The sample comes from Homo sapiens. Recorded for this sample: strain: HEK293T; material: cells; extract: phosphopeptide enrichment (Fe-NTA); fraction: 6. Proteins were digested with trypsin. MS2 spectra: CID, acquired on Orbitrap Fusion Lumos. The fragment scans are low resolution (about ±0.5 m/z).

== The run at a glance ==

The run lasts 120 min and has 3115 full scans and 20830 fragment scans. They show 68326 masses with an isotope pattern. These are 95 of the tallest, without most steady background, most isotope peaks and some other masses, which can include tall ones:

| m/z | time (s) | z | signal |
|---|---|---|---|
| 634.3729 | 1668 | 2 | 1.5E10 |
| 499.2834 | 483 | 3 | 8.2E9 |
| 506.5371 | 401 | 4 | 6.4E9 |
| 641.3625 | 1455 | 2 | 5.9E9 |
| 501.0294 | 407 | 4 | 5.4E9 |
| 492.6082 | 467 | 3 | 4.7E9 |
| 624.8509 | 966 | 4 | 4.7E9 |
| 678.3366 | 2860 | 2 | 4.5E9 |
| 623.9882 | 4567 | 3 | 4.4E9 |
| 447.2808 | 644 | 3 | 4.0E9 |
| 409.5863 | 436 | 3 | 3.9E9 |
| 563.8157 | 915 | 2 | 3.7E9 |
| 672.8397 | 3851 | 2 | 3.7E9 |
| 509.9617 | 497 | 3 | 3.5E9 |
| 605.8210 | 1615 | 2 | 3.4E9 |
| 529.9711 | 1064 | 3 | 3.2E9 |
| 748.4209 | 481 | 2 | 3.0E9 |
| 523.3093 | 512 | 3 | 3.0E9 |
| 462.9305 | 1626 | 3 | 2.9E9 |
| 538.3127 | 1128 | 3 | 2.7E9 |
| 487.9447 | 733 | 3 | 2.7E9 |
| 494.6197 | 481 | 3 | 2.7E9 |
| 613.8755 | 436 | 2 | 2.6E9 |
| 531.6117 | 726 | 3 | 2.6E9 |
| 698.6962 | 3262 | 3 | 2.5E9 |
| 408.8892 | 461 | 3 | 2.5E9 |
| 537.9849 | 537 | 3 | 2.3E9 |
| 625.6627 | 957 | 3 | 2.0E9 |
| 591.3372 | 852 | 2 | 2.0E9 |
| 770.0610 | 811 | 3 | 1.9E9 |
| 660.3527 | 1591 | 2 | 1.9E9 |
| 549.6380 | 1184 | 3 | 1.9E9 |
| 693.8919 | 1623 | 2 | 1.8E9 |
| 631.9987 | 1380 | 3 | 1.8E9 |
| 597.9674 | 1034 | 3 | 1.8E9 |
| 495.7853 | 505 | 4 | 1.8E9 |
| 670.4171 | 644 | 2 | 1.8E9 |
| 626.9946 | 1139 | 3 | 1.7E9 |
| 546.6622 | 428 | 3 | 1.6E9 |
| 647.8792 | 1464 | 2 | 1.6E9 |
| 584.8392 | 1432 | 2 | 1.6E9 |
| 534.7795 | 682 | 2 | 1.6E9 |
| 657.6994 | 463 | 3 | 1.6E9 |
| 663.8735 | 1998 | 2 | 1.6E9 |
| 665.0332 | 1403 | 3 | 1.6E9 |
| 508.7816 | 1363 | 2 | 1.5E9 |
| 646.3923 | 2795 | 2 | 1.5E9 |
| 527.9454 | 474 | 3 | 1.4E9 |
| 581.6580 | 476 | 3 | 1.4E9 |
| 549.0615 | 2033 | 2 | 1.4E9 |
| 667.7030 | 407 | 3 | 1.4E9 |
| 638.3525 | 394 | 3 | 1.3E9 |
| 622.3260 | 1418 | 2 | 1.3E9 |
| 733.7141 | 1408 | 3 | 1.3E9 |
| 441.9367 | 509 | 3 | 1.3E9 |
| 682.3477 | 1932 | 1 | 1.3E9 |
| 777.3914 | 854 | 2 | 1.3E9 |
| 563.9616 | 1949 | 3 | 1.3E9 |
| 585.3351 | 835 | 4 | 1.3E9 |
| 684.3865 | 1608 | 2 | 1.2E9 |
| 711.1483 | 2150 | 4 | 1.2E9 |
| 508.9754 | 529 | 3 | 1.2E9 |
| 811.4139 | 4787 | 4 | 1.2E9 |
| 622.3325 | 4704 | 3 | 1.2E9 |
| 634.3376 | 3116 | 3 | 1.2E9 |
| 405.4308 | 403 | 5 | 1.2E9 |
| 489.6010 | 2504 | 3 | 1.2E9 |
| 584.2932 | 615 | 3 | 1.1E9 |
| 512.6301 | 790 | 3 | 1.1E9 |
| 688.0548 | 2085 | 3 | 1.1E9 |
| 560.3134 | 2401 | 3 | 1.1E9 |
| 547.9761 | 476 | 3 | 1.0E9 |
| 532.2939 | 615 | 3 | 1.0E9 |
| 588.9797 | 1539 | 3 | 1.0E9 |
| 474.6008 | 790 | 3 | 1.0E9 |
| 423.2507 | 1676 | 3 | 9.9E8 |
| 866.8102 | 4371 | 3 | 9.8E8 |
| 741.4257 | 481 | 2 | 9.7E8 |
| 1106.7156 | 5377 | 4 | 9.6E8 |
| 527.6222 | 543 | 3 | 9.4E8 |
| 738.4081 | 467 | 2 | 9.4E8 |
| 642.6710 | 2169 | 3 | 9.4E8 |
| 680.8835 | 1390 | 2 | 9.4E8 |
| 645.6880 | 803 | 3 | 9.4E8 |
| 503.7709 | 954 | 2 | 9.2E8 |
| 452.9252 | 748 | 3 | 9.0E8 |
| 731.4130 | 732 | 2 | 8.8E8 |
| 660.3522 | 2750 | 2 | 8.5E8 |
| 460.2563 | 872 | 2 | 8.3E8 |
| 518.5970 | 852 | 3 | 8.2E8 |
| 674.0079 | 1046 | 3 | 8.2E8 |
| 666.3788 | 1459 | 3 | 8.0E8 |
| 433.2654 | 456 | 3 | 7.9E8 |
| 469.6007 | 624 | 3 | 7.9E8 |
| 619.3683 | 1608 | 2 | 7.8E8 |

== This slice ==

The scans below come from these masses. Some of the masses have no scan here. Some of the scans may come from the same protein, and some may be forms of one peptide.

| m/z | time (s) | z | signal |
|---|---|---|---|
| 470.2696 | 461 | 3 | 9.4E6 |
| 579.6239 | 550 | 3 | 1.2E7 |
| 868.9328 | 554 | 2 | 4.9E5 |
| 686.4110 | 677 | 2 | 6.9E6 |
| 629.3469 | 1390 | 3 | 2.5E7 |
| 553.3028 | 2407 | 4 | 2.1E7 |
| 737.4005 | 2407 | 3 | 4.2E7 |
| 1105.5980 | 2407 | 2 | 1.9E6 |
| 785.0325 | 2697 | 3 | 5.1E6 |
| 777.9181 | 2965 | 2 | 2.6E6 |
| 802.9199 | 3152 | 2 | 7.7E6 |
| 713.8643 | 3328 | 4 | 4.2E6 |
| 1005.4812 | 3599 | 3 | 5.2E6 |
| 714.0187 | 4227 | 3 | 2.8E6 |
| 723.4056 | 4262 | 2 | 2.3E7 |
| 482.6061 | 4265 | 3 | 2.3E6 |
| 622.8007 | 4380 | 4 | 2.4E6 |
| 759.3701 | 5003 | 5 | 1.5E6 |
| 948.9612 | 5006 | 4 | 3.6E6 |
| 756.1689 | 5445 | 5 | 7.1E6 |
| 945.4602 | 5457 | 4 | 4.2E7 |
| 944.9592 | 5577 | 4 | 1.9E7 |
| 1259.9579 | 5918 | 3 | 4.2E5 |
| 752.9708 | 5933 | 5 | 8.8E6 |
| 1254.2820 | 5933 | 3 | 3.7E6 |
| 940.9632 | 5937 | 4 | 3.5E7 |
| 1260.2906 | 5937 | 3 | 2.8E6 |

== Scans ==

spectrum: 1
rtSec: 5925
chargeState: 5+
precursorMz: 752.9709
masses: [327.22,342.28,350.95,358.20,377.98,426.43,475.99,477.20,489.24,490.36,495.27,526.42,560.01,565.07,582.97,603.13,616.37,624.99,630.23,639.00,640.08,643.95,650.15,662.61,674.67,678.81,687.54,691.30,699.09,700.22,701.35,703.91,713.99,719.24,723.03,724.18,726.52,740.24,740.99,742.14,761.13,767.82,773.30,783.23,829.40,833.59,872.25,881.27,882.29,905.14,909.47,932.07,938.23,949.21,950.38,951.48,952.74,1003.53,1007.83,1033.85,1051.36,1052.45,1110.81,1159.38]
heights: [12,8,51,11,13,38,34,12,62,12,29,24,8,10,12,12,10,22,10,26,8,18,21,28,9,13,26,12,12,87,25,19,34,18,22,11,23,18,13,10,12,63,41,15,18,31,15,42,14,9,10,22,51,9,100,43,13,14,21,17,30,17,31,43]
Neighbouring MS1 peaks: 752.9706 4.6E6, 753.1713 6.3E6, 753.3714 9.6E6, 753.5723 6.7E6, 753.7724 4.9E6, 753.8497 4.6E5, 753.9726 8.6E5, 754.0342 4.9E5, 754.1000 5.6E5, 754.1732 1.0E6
Interpreted peaks: 603.13 (y5), 700.22 (y6 +P), 881.27 (y7 +T[+79.9663]), 1051.36 (y9 +GL), 767.82 (y14++), 1033.85 (y19++), 1110.81 (y21++ +PG), 1159.38 (y22++ +P), 358.20 (b2 +[+229.1629]-GA), 489.24 (b3 +M), 950.38 (b8), 783.23 (y7-H3PO4), 719.24 (y13++ or y14-H3PO4++), 490.36 (b3 isotope), 701.35 (y6 isotope), 882.29 (y7 isotope), 951.48 (b8 isotope), 1052.45 (y9 isotope)
Interpretation: [+229.1629]-GAMPPAPVPAGTPAPPGPATMMPDGTLGLT[+79.9663]PPTTER
Certainty: 0.90

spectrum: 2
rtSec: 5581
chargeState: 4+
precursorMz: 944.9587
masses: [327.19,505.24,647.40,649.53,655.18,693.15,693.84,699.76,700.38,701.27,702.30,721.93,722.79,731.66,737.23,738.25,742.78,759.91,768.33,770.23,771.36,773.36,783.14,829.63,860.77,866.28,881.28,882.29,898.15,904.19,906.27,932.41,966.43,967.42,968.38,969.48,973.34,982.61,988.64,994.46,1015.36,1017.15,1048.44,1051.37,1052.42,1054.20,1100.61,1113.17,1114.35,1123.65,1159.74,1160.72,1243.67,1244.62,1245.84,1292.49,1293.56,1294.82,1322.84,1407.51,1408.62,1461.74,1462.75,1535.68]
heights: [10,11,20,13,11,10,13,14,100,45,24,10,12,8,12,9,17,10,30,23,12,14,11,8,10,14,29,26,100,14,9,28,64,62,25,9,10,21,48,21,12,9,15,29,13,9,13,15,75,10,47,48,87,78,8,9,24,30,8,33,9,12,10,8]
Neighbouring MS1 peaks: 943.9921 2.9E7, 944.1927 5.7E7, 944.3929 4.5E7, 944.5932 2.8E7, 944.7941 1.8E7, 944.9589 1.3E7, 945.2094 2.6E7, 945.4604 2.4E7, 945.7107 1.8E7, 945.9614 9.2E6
Against scan 1, the neutral mass is about 15.99 Da heavier. The peaks in common include scan 1's y6, y7 and y9. Shifted by that mass: scan 1's b3 to 505.24, b8 to 966.43.
Interpreted peaks: 700.38 (y6), 881.28 (y7 +T[+79.9663]), 994.46 (y8 +L), 1051.37 (y9 +G), 1293.56 (y25++), 505.24 (b3 +[+229.1629]-GAM[+15.9949]), 770.23 (b6 +PPA), 966.43 (b8 +PV), 1292.49 (b12), 1113.17 (b22-H2O++), 701.27 (y6 isotope), 771.36 (b6 isotope), 1052.42 (y9 isotope)
Interpretation: [+229.1629]-GAM[+15.9949]PPAPVPAGTPAPPGPATMMPDGTLGLT[+79.9663]PPTTER
Certainty: 0.80
Other possibilities: [+229.1629]-GAMPPAPVPAGTPAPPGPATMM[+15.9949]PDGTLGLT[+79.9663]PPTTER (confidence 0.05); something else (confidence 0.15)
Too few site-determining ions to place the modification firmly.

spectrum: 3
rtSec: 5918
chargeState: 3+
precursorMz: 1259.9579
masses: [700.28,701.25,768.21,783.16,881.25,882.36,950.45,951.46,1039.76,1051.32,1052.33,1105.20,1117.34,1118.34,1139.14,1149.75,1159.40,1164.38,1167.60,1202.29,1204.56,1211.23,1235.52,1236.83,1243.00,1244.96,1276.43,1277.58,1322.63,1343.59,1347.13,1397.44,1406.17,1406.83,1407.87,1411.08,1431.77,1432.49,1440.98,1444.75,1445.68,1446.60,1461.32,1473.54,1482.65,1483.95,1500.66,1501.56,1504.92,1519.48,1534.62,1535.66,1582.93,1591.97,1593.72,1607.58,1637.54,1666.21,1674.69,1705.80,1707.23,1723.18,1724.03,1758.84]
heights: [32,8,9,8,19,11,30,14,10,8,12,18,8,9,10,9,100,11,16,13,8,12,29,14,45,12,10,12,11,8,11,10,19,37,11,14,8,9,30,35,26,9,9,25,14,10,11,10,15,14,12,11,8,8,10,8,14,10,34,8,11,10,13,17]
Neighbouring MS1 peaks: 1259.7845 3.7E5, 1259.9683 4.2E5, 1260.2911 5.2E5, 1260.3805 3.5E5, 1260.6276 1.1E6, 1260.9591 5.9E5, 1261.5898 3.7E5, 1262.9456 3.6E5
Interpreted peaks: 700.28 (y6), 881.25 (y7 +T[+79.9663]), 1051.32 (y9 +GL), 1164.38 (y10 +L), 1322.63 (y12 +GT), 1534.62 (y14 +PD), 950.45 (b8), 1276.43 (b12), 1444.75 (b14 +PA), 1202.29 (y24-H3PO4++ or y23++), 701.25 (y6 isotope), 882.36 (y7 isotope), 951.46 (b8 isotope), 1445.68 (b14 isotope), 1535.66 (y14 isotope)
Interpretation: [+229.1629]-GAMPPAPVPAGTPAPPGPATM[+15.9949]MPDGTLGLT[+79.9663]PPTTER at M+1
Certainty: 0.45
Other possibilities: [+229.1629]-GAMPPAPVPAGTPAPPGPATMM[+15.9949]PDGTLGLT[+79.9663]PPTTER at M+1 (confidence 0.40); something else (confidence 0.15)
Too few site-determining ions to place the modification firmly.

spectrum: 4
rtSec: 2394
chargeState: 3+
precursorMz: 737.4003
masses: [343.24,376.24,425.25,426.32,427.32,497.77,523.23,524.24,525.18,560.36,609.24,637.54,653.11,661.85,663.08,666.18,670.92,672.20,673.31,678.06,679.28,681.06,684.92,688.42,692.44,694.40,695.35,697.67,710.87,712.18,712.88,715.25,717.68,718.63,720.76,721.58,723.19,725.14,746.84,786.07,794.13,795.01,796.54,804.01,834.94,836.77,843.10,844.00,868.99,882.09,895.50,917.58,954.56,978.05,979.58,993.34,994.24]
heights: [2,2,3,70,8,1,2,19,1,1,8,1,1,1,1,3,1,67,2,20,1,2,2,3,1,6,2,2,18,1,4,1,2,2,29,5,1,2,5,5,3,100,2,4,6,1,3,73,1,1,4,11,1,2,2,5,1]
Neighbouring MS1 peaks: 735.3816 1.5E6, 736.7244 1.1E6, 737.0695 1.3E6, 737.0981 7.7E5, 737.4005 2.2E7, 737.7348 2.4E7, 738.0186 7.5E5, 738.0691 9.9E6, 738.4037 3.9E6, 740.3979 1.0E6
Interpreted peaks: 672.20 (y4), 993.34 (y7 +PGS[+79.9663]), 844.00 (y12++), 343.24 (b1 +[+229.1629]-I), 524.24 (b2 +T[+79.9663]), 917.58 (b13++), 895.50 (y7-H3PO4), 426.32 (b2-H3PO4), 720.76 (b10-H3PO4++), 795.01 (y12-H3PO4++ or y11++), 427.32 (b2-H3PO4 isotope), 525.18 (b2 isotope), 673.31 (y4 isotope), 994.24 (y7 isotope)
Interpretation: [+229.1629]-IT[+79.9663]PPAAK[+229.1629]PGS[+79.9663]PQAK[+229.1629]
Certainty: 0.99

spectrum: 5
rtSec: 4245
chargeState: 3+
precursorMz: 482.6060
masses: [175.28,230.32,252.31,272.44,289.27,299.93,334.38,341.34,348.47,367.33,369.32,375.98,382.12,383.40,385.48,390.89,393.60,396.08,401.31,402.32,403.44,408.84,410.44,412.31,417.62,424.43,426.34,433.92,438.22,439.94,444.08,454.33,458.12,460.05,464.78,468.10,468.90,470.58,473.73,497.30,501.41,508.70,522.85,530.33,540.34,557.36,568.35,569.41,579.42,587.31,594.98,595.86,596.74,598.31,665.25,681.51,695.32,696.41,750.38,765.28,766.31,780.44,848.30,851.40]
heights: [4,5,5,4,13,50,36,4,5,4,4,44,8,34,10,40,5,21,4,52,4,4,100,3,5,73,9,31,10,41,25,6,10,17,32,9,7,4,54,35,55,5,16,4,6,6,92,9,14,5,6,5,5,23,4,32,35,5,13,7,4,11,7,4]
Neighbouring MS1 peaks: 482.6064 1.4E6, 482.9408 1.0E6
Interpreted peaks: 175.28 (y1 +R), 289.27 (y2 +N), 402.32 (y3 +L), 501.41 (y4 +V), 598.31 (y5 +P), 299.93 (y5++), 765.28 (y6 +S[+79.9663]), 383.40 (y6++), 439.94 (y7++ +I), 497.30 (b3 +[+229.1629]-PLG), 568.35 (b4 +A), 681.51 (b5 +I), 341.34 (b5++), 522.85 (b8++ +S[+79.9663]PV), 579.42 (b9++ +L), 334.38 (y6-H3PO4++), 780.44 (y7-H3PO4), 390.89 (y7-H3PO4++), 426.34 (y8-H3PO4++), 750.38 (b6-H3PO4), 375.98 (b6-H3PO4++), 530.33 (b9-H3PO4++), 412.31 (a2), 473.73 (b7++ or b8-H3PO4++), 403.44 (y3 isotope), 569.41 (b4 isotope), 766.31 (y6 isotope)
Interpretation: [+229.1629]-PLGAIS[+79.9663]PVLNR
Certainty: 0.99

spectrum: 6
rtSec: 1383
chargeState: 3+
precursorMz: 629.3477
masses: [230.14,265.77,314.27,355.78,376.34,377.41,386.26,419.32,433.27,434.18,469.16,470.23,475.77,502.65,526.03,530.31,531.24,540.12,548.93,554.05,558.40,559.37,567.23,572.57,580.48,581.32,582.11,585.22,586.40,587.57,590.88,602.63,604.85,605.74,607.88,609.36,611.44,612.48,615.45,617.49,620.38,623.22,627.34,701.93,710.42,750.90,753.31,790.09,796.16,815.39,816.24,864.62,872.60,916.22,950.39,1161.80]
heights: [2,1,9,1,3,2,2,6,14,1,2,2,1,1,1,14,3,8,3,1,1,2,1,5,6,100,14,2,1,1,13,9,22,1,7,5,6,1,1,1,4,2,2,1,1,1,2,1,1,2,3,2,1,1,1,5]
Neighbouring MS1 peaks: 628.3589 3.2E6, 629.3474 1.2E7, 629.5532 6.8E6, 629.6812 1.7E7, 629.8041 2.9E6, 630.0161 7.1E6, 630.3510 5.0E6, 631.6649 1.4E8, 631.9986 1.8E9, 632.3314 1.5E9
Interpreted peaks: 376.34 (y1 +K[+229.1629]), 433.27 (y2 +G), 530.31 (y3 +P), 627.34 (y4 +P), 314.27 (y4++), 611.44 (b4), 419.32 (b6++ +PE), 540.12 (b8++ +LQ), 609.36 (y4-H2O), 710.42 (y5-H3PO4), 581.32 (b9-H3PO4++), 434.18 (y2 isotope), 531.24 (y3 isotope), 612.48 (b4 isotope)
Interpretation: [+229.1629]-RPAGPELQT[+79.9663]PPGK[+229.1629]
Certainty: 0.99

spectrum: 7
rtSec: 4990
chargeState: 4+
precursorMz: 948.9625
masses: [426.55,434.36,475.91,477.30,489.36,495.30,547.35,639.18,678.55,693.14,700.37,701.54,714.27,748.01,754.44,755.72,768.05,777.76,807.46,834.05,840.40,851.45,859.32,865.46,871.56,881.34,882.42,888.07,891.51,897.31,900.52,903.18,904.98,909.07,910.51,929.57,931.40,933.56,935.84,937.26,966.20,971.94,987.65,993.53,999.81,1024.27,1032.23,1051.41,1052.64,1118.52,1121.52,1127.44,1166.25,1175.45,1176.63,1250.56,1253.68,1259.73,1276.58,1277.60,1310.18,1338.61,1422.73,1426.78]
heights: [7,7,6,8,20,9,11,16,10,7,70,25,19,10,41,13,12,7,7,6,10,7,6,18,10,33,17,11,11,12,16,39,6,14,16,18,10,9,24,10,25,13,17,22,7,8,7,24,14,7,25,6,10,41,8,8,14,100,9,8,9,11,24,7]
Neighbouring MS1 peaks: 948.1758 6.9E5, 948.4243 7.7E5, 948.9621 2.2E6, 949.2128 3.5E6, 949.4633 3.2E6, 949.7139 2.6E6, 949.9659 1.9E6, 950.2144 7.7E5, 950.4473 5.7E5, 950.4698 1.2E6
Against scan 1, this peptide measures about 32.00 Da heavier. Shared peaks include scan 1's y6, y7, y9 and y14++.
Interpreted peaks: 700.37 (y6), 881.34 (y7 +T[+79.9663]), 1051.41 (y9 +GL), 768.05 (y14++), 1338.61 (y26++), 754.44 (b6), 851.45 (b7 +P), 475.91 (b8++ +V), 1118.52 (b10 +PA), 1276.58 (b12 +GT), 897.31 (b18++), 477.30 (y9-H3PO4++), 1166.25 (y22-H2O++), 1426.78 (b14-H2O), 888.07 (b18-H2O++), 1175.45 (y22++ or b11), 701.54 (y6 isotope), 882.42 (y7 isotope), 1277.60 (b12 isotope)
Interpretation: [+229.1629]-GAMPPAPVPAGTPAPPGPATM[+15.9949]M[+15.9949]PDGTLGLT[+79.9663]PPTTER
Certainty: 0.85
Other possibilities: something else (confidence 0.15)

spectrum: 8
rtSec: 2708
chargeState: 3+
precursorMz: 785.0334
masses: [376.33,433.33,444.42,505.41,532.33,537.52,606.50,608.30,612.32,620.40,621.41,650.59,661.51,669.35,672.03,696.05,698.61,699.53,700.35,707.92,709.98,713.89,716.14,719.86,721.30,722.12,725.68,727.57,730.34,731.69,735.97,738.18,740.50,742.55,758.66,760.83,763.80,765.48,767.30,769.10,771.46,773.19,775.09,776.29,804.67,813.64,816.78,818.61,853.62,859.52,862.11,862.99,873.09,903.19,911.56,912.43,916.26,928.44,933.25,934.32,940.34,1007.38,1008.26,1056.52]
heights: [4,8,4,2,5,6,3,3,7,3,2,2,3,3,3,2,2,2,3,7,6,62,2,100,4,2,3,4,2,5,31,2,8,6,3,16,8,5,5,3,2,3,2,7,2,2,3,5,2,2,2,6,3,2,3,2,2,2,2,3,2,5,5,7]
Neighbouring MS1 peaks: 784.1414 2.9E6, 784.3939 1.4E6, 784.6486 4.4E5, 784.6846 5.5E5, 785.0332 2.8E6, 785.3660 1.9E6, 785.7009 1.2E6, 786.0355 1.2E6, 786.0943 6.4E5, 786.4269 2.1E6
Interpreted peaks: none
Interpretation: unidentified

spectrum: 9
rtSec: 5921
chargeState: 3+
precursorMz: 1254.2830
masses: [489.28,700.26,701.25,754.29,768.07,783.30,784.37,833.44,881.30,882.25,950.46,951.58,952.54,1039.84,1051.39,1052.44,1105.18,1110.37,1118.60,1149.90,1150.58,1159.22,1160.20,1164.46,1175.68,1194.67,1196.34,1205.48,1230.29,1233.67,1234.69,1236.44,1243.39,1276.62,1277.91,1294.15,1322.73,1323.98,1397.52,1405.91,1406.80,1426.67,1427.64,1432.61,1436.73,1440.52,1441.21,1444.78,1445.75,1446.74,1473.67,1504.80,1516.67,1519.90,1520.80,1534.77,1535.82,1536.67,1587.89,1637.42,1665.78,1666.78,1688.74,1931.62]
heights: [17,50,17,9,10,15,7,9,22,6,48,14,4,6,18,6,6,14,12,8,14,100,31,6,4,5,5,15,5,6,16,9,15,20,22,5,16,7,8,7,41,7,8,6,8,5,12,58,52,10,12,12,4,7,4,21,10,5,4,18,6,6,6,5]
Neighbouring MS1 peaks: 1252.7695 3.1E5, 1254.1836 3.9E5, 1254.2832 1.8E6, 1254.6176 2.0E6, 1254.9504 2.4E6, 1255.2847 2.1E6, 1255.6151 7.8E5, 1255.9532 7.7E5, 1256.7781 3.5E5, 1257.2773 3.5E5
Same neutral mass as scan 1, at another charge and at about the same time. Shared peaks include scan 1's b3, b8, y6, y7, y9, y14++, y21++ and y22++.
Interpreted peaks: 700.26 (y6), 881.30 (y7 +T[+79.9663]), 1051.39 (y9 +GL), 1164.46 (y10 +L), 1534.77 (y14), 768.07 (y14++), 1665.78 (y15 +M), 1110.37 (y21++), 1159.22 (y22++ +P), 1243.39 (y24++ +PA), 489.28 (b3 +[+229.1629]-GAM), 754.29 (b6 +PPA), 950.46 (b8 +PV), 1118.60 (b10 +PA), 1175.68 (b11 +G), 1276.62 (b12 +T), 1444.78 (b14 +PA), 1441.21 (b29++), 783.30 (y7-H3PO4), 1436.73 (y14-H3PO4), 1516.67 (y14-H2O), 1149.90 (y22-H2O++), 1587.89 (y33-H3PO4++), 1688.74 (y35-H3PO4++), 1426.67 (b14-H2O), 1105.18 (b22-H2O++), 833.44 (y15++ or b7-H2O), 701.25 (y6 isotope), 882.25 (y7 isotope), 951.58 (b8 isotope), 1052.44 (y9 isotope), 1445.75 (b14 isotope), 1535.82 (y14 isotope), 1666.78 (y15 isotope)
Interpretation: [+229.1629]-GAMPPAPVPAGTPAPPGPATMMPDGTLGLT[+79.9663]PPTTER
Certainty: 0.98

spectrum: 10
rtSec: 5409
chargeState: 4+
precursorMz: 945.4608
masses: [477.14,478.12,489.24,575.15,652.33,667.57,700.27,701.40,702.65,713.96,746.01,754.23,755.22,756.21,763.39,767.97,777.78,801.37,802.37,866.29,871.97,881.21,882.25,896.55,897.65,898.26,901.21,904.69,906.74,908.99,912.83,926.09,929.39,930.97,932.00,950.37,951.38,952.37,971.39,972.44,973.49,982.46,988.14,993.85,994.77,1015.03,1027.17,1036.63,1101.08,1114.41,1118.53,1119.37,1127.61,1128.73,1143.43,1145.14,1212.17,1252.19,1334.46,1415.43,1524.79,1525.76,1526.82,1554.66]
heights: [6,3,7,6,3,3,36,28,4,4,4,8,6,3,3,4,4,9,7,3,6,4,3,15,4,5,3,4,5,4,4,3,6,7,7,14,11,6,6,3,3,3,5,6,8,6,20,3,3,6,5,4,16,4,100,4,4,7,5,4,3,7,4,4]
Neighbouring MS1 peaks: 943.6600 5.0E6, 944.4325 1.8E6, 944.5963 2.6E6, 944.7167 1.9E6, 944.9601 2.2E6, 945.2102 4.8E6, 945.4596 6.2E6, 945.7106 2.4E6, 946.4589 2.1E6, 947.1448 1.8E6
Interpreted peaks: 700.27 (y6), 801.37 (y7 +T), 971.39 (y9 +GL), 489.24 (b3 +[+229.1629]-GAM), 754.23 (b6 +PPA), 950.37 (b8 +PV), 1118.53 (b10 +PA), 1524.79 (b14), 896.55 (y8-H2O), 897.65 (y8-H2O isotope), 951.38 (b8 isotope), 1119.37 (b10 isotope)
Interpretation: [+229.1629]-GAMPPAPVPAGT[+79.9663]PAPPGPATM[+15.9949]MPDGTLGLTPPTTER at M+2
Certainty: 0.70
Other possibilities: [+229.1629]-GAMPPAPVPAGTPAPPGPATM[+15.9949]MPDGT[+79.9663]LGLTPPTTER at M+2 (confidence 0.05); [+229.1629]-GAMPPAPVPAGTPAPPGPATMM[+15.9949]PDGT[+79.9663]LGLTPPTTER at M+2 (confidence 0.05); something else (confidence 0.20)
Too few site-determining ions to place the modification firmly.

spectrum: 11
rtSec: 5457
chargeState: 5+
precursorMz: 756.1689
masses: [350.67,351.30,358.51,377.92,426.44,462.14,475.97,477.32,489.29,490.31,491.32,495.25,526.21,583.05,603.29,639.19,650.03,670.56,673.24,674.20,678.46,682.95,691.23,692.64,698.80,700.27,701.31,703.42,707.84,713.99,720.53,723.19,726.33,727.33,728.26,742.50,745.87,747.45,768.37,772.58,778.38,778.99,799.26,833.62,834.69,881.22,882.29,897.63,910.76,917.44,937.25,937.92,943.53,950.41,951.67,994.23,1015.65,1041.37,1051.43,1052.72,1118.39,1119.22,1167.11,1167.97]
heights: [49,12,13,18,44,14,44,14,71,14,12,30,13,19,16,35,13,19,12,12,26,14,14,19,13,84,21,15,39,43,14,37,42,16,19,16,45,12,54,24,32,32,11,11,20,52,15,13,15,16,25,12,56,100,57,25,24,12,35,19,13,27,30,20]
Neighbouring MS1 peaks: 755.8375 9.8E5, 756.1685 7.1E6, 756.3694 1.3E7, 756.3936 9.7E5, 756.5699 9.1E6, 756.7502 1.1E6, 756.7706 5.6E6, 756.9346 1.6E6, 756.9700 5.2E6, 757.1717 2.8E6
Relative to scan 7, this peptide measures about 16.01 Da lighter. Shared peaks include that scan's y6, y7 and y9.
Interpreted peaks: 603.29 (y5), 700.27 (y6 +P), 350.67 (y6++), 881.22 (y7 +T[+79.9663]), 994.23 (y8 +L), 1051.43 (y9 +G), 526.21 (y9++), 1041.37 (y19++), 1167.11 (y22++ +PPG), 489.29 (b3 +[+229.1629]-GAM), 950.41 (b8), 477.32 (y9-H3PO4++), 1118.39 (y21++ or b10), 490.31 (b3 isotope), 701.31 (y6 isotope), 882.29 (y7 isotope)
Interpretation: [+229.1629]-GAMPPAPVPAGTPAPPGPATM[+15.9949]MPDGTLGLT[+79.9663]PPTTER
Certainty: 0.55
Other possibilities: [+229.1629]-GAMPPAPVPAGTPAPPGPATMM[+15.9949]PDGTLGLT[+79.9663]PPTTER (confidence 0.35); something else (confidence 0.10)
Too few site-determining ions to place the modification firmly.

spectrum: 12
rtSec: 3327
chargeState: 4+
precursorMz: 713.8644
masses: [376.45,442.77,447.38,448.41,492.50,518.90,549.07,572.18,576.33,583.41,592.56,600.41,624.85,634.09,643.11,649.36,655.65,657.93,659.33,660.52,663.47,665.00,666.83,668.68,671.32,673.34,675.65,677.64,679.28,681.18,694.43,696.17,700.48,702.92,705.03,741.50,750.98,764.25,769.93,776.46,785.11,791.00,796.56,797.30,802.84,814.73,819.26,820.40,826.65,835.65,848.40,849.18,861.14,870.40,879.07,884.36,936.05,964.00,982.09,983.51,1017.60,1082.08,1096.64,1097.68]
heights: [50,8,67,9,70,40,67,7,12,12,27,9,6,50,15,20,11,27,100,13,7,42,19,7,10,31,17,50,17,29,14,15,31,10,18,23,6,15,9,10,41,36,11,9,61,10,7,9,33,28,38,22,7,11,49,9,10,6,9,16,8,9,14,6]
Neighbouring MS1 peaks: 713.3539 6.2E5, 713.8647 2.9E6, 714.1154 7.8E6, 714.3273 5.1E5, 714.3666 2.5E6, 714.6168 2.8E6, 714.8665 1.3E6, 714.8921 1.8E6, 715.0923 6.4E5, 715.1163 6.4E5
Interpreted peaks: 376.45 (y1 +K[+229.1629]), 447.38 (y2 +A), 576.33 (y3 +E), 819.26 (y5 +EN), 657.93 (y10++), 741.50 (y11++ +S[+79.9663]), 785.11 (y12++ +S), 835.65 (y13++ +T), 879.07 (y14++ +S), 659.33 (b5), 884.36 (b7 +PQ), 442.77 (b7++), 983.51 (b8 +V), 1096.64 (b9 +L), 643.11 (b11++ +ST), 982.09 (b17++), 1017.60 (b18++ +A), 1082.08 (b19++ +E), 634.09 (b11-H2O++), 677.64 (b12-H2O++), 448.41 (y2 isotope), 660.52 (b5 isotope)
Interpretation: [+229.1629]-LGSTAPQVLSTSS[+79.9663]PAQQAENEAK[+229.1629]
Certainty: 0.70
Other possibilities: [+229.1629]-LGSTAPQVLSTS[+79.9663]SPAQQAENEAK[+229.1629] (confidence 0.15); [+229.1629]-LGSTAPQVLST[+79.9663]SSPAQQAENEAK[+229.1629] (confidence 0.05); [+229.1629]-LGSTAPQVLS[+79.9663]TSSPAQQAENEAK[+229.1629] (confidence 0.05)
Too few site-determining ions to place the modification firmly.

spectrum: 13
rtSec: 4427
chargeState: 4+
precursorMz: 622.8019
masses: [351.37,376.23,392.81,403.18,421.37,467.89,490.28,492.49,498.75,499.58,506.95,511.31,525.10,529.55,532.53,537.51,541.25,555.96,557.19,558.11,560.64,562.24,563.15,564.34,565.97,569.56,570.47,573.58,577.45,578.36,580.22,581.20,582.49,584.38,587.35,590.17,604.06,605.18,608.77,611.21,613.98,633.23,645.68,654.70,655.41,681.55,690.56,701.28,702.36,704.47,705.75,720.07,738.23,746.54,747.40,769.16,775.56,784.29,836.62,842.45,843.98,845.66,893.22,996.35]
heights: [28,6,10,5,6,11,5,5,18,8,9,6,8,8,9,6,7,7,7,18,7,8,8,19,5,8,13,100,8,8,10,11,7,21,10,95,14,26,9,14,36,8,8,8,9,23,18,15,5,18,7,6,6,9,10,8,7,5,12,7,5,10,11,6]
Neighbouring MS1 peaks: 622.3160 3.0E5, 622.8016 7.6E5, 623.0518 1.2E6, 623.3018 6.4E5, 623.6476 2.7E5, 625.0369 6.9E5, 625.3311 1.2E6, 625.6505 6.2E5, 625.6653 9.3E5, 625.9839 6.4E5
Interpreted peaks: 604.06 (y5), 701.28 (y6 +P), 351.37 (y6++), 996.35 (y9 +GGT[+79.9663]), 498.75 (y9++), 842.45 (y16++), 893.22 (y17++ +T), 562.24 (b3 +[+229.1629]-FGQ), 633.23 (b4 +A), 690.56 (b12++), 775.56 (b14++ +IG), 784.29 (y7-H3PO4), 392.81 (y7-H3PO4++), 421.37 (y8-H3PO4++), 570.47 (y12-H3PO4++), 843.98 (y17-H3PO4++), 845.66 (b16-H3PO4++), 704.47 (y14++ or b5), 702.36 (y6 isotope)
Interpretation: [+229.1629]-FGQAATM[+15.9949]EGIGAIGGT[+79.9663]PPAFNR
Certainty: 0.99

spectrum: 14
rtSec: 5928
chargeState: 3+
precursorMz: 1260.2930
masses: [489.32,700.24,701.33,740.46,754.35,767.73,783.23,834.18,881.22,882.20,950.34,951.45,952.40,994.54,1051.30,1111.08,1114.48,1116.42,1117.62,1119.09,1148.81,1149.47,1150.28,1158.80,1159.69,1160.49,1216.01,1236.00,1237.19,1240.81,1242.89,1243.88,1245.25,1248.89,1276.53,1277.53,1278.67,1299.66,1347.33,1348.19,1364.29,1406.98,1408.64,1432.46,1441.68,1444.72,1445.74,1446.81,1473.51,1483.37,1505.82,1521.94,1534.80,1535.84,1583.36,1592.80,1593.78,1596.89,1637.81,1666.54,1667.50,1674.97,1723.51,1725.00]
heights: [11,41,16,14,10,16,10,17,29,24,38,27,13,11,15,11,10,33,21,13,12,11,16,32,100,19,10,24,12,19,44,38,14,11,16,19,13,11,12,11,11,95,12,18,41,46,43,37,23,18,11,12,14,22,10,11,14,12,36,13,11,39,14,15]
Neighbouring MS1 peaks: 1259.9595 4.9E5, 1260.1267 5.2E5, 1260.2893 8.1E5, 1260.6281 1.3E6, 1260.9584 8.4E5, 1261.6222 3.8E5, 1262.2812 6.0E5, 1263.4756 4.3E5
Interpreted peaks: 700.24 (y6), 881.22 (y7 +T[+79.9663]), 994.54 (y8 +L), 1051.30 (y9 +G), 1534.80 (y14), 767.73 (y14++), 754.35 (b6), 950.34 (b8 +PV), 1276.53 (b12), 1444.72 (b14 +PA), 783.23 (y7-H3PO4), 1637.81 (b33-H3PO4++), 701.33 (y6 isotope), 951.45 (b8 isotope), 1445.74 (b14 isotope)
Interpretation: [+229.1629]-GAMPPAPVPAGTPAPPGPATMM[+15.9949]PDGTLGLT[+79.9663]PPTTER at M+2
Certainty: 0.45
Other possibilities: [+229.1629]-GAMPPAPVPAGTPAPPGPATM[+15.9949]MPDGTLGLT[+79.9663]PPTTER at M+2 (confidence 0.40); something else (confidence 0.15)
Too few site-determining ions to place the modification firmly.

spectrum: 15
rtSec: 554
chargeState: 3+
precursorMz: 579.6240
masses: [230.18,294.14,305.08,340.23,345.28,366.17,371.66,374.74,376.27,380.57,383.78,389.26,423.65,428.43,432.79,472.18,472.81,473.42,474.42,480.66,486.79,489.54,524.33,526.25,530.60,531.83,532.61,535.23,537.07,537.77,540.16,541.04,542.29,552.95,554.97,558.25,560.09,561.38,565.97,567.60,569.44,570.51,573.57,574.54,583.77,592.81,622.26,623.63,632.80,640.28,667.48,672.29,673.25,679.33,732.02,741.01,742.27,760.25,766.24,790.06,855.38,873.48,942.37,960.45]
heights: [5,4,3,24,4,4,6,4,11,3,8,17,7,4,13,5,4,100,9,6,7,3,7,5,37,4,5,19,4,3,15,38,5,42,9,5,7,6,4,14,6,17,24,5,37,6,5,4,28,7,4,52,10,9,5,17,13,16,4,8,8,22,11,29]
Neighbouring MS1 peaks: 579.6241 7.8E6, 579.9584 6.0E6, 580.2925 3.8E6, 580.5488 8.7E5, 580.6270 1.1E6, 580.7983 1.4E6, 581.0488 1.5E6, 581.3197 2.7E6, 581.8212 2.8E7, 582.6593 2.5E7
Interpreted peaks: 376.27 (y1 +K[+229.1629]), 473.42 (y2 +P), 640.28 (y3 +S[+79.9663]), 432.79 (y5++ +SH), 345.28 (b1 +[+229.1629]-D), 760.25 (b5), 873.48 (b6 +L), 960.45 (b7 +S), 679.33 (y4-H3PO4), 340.23 (y4-H3PO4++), 383.78 (y5-H3PO4++), 742.27 (b5-H2O), 855.38 (b6-H2O), 942.37 (b7-H2O), 583.77 (b9-H3PO4++), 672.29 (b10-H2O++), 389.26 (y4++ or y9-H3PO4+++), 573.57 (p-H2O+++), 474.42 (y2 isotope)
Interpretation: [+229.1629]-DEAQSLSHS[+79.9663]PK[+229.1629]
Certainty: 0.99

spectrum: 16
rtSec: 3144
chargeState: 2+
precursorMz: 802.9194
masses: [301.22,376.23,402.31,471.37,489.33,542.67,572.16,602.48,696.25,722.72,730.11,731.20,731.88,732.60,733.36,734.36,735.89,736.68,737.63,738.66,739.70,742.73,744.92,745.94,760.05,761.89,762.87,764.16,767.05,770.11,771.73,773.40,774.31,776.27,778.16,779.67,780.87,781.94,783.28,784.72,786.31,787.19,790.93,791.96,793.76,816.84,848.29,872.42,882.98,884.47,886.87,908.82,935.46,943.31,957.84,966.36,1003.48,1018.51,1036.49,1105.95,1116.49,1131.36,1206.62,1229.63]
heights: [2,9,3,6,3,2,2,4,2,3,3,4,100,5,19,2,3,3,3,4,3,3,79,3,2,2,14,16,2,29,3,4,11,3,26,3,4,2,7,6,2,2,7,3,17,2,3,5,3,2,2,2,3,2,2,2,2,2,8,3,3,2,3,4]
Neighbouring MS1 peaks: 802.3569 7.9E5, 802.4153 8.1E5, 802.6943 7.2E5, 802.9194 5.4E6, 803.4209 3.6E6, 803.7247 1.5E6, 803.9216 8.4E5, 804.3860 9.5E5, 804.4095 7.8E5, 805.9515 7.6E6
Interpreted peaks: 376.23 (y1 +K[+229.1629]), 489.33 (y2 +L), 602.48 (y3 +L), 733.36 (y4 +M), 935.46 (y6 +SD), 1036.49 (y7 +T), 301.22 (b1 +[+229.1629]-A), 402.31 (b2 +T), 872.42 (b6), 1003.48 (b7 +M), 1116.49 (b8 +L), 1229.63 (b9 +L), 1206.62 (y9-H3PO4), 572.16 (b4-H3PO4), 774.31 (b6-H3PO4), 793.76 (p-H2O++), 734.36 (y4 isotope)
Interpretation: [+229.1629]-ATS[+79.9663]TSDMLLK[+229.1629]
Certainty: 0.95

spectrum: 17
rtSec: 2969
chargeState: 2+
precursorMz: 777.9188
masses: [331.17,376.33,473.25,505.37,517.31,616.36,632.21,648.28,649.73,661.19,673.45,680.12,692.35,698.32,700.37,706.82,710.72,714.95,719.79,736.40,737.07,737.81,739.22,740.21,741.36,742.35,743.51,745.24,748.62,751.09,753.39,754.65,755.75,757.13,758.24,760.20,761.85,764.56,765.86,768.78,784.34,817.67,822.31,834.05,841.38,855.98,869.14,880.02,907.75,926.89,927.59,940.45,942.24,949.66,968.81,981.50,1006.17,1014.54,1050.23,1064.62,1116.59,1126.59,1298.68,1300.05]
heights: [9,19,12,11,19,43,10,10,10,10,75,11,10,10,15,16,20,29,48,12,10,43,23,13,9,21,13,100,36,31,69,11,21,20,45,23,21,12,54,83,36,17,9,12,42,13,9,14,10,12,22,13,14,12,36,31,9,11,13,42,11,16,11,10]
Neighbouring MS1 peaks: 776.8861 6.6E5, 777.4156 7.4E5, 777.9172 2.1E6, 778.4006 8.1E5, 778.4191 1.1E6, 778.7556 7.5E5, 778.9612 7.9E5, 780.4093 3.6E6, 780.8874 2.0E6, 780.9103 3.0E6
Interpreted peaks: 376.33 (y1 +K[+229.1629]), 505.37 (y2 +E), 673.45 (y4 +PA), 331.17 (b1 +[+229.1629]-T), 517.31 (b2 +W), 616.36 (b3 +V), 742.35 (y5-H3PO4), 841.38 (y6-H3PO4), 940.45 (y7-H3PO4), 1126.59 (y8-H3PO4), 784.34 (b5-H3PO4), 768.78 (p-H2O++), 743.51 (y5-H3PO4 isotope)
Interpretation: [+229.1629]-TWVVS[+79.9663]PAEK[+229.1629]
Certainty: 0.99

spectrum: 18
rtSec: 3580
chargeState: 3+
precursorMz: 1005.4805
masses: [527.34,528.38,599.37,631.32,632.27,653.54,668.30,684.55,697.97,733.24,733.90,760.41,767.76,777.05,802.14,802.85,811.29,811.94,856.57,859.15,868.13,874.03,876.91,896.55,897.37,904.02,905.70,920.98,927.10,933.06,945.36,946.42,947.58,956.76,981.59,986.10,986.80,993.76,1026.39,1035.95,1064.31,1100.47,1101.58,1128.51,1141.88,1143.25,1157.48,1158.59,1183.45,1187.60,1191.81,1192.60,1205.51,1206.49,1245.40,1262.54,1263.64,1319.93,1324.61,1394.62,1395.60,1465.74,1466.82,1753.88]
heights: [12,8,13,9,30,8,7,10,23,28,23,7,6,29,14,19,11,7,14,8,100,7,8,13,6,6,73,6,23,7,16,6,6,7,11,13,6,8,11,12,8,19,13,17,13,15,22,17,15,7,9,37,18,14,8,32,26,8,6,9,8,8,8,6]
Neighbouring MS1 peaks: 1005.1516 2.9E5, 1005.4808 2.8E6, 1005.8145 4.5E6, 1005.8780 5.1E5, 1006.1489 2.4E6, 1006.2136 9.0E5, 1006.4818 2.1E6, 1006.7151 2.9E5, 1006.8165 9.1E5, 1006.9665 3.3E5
Interpreted peaks: 876.91 (y18++), 905.70 (y19++ +G), 811.29 (b5), 1205.51 (b9), 1262.54 (b10 +G), 632.27 (b10++), 859.15 (b15++), 1465.74 (y15-NH3), 868.13 (y18-H2O++), 856.57 (y19-H3PO4++), 896.55 (y19-H2O++), 956.76 (y21-H3PO4++), 1187.60 (b9-H2O), 1035.95 (b20-H3PO4++), 1206.49 (b9 isotope), 1263.64 (b10 isotope), 1466.82 (y15-NH3 isotope)
Interpretation: [+229.1629]-EHVESHGSLGAQASPAS[+79.9663]AAAAEGSATRR
Certainty: 0.20
Other possibilities: [+229.1629]-EHVESHGSLGAQASPASAAAAEGS[+79.9663]ATRR (confidence 0.15); [+229.1629]-EHVESHGSLGAQASPASAAAAEGSAT[+79.9663]RR (confidence 0.05); [+229.1629]-EHVESHGSLGAQAS[+79.9663]PASAAAAEGSATRR (confidence 0.05); something else (confidence 0.55)
Too few site-determining ions to place the modification firmly.

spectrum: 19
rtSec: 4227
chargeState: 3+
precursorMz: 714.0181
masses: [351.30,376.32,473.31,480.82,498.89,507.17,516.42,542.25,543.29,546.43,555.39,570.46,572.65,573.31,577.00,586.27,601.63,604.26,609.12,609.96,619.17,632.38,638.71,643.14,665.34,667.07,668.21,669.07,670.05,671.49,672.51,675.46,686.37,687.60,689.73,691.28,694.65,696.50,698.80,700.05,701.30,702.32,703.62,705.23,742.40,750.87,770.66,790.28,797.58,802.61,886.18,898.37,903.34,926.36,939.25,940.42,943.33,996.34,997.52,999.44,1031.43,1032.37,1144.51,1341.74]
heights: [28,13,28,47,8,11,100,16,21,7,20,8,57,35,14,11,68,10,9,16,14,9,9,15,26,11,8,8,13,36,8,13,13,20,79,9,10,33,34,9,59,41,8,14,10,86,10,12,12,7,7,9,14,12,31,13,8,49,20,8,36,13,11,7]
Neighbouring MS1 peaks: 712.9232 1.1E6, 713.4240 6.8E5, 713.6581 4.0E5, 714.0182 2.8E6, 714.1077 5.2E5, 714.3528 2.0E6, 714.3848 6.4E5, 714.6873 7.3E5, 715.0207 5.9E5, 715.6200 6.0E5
Compared with scan 13, the neutral mass is about 348.15 Da lighter. Recurring here: scan 13's y6, y6++, y9 and y9++. Moved by the same mass, divided by the ion's charge: scan 13's b12++ to 516.42 (b9++ here), b14++ to 601.63 (b11++ here).
Interpreted peaks: 507.17 (y4), 701.30 (y6 +PP), 351.30 (y6++), 939.25 (y8 +GT[+79.9663]), 996.34 (y9 +G), 498.89 (y9++), 555.39 (y10++ +I), 619.17 (y12++ +GA), 473.31 (b3 +[+229.1629]-AAT), 790.28 (b6 +MEG), 903.34 (b7 +I), 1031.43 (b9 +GA), 516.42 (b9++), 1144.51 (b10 +I), 572.65 (b10++), 601.63 (b11++ +G), 926.36 (b17++), 898.37 (y9-H3PO4), 546.43 (y10-H2O++), 570.46 (y12-H3PO4++), 1341.74 (b13-H3PO4), 671.49 (b13-H3PO4++), 586.27 (b4-H2O or y5-H2O), 604.26 (y5 or b4), 940.42 (y8 isotope), 997.52 (y9 isotope), 1032.37 (b9 isotope)
Interpretation: [+229.1629]-AATMEGIGAIGGT[+79.9663]PPAFNR
Certainty: 0.99

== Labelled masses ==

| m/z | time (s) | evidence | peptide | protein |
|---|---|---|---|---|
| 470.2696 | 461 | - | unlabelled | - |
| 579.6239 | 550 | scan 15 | [+229.1629]-DEAQSLSHS[+79.9663]PK[+229.1629] | PDZD8 |
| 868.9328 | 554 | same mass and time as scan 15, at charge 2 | [+229.1629]-DEAQSLSHS[+79.9663]PK[+229.1629] | PDZD8 |
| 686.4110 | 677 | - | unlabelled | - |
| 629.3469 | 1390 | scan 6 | [+229.1629]-RPAGPELQT[+79.9663]PPGK[+229.1629] | LEMD3 |
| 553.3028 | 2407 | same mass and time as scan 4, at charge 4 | [+229.1629]-IT[+79.9663]PPAAK[+229.1629]PGS[+79.9663]PQAK[+229.1629] | NUP214 |
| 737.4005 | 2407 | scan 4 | [+229.1629]-IT[+79.9663]PPAAK[+229.1629]PGS[+79.9663]PQAK[+229.1629] | NUP214 |
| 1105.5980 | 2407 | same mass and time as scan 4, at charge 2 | [+229.1629]-IT[+79.9663]PPAAK[+229.1629]PGS[+79.9663]PQAK[+229.1629] | NUP214 |
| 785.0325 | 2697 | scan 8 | unlabelled | - |
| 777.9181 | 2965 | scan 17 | [+229.1629]-TWVVS[+79.9663]PAEK[+229.1629] | EPS15 |
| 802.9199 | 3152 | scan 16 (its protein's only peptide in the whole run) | [+229.1629]-ATS[+79.9663]TSDMLLK[+229.1629] | RBM22 (rests on one peptide) |
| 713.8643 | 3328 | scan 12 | [+229.1629]-LGSTAPQVLSTSS[+79.9663]PAQQAENEAK[+229.1629] (site uncertain) | NSFL1C |
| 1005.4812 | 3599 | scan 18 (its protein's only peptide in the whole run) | [+229.1629]-EHVESHGSLGAQASPAS[+79.9663]AAAAEGSATRR (only a guess) | STK35, if the peptide is right (rests on one peptide) |
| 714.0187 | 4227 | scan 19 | [+229.1629]-AATMEGIGAIGGT[+79.9663]PPAFNR | NONO |
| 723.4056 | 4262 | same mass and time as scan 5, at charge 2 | [+229.1629]-PLGAIS[+79.9663]PVLNR | PDZD8 |
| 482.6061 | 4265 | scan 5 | [+229.1629]-PLGAIS[+79.9663]PVLNR | PDZD8 |
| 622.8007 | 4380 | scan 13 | [+229.1629]-FGQAATM[+15.9949]EGIGAIGGT[+79.9663]PPAFNR | NONO |
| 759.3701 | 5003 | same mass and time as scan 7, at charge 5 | [+229.1629]-GAMPPAPVPAGTPAPPGPATM[+15.9949]M[+15.9949]PDGTLGLT[+79.9663]PPTTER | NONO |
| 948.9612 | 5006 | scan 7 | [+229.1629]-GAMPPAPVPAGTPAPPGPATM[+15.9949]M[+15.9949]PDGTLGLT[+79.9663]PPTTER | NONO |
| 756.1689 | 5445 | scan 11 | [+229.1629]-GAMPPAPVPAGTPAPPGPATM[+15.9949]MPDGTLGLT[+79.9663]PPTTER (site uncertain) | NONO |
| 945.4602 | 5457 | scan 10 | [+229.1629]-GAMPPAPVPAGT[+79.9663]PAPPGPATM[+15.9949]MPDGTLGLTPPTTER at M+2 (site uncertain) | NONO |
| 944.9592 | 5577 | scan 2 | [+229.1629]-GAM[+15.9949]PPAPVPAGTPAPPGPATMMPDGTLGLT[+79.9663]PPTTER (site uncertain) | NONO |
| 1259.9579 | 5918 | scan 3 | [+229.1629]-GAMPPAPVPAGTPAPPGPATM[+15.9949]MPDGTLGLT[+79.9663]PPTTER at M+1 (site uncertain) | NONO |
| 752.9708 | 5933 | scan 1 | [+229.1629]-GAMPPAPVPAGTPAPPGPATMMPDGTLGLT[+79.9663]PPTTER | NONO |
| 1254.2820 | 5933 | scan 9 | [+229.1629]-GAMPPAPVPAGTPAPPGPATMMPDGTLGLT[+79.9663]PPTTER | NONO |
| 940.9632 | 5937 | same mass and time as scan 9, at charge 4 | [+229.1629]-GAMPPAPVPAGTPAPPGPATMMPDGTLGLT[+79.9663]PPTTER | NONO |
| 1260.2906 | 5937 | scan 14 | [+229.1629]-GAMPPAPVPAGTPAPPGPATMM[+15.9949]PDGTLGLT[+79.9663]PPTTER at M+2 (site uncertain) | NONO |

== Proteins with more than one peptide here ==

- Scans 1, 2, 3, 7, 9, 10, 11, 13, 14 and 19: 3 peptides of Non-POU domain-containing octamer-binding protein (NONO, Q15233). These scans cover residues 399-456 of its 471 residues.
- Scans 5 and 15: 2 peptides of PDZ domain-containing protein 8 (PDZD8, Q8NEN9). These scans cover residues 513-523 and 533-543 of its 1154 residues.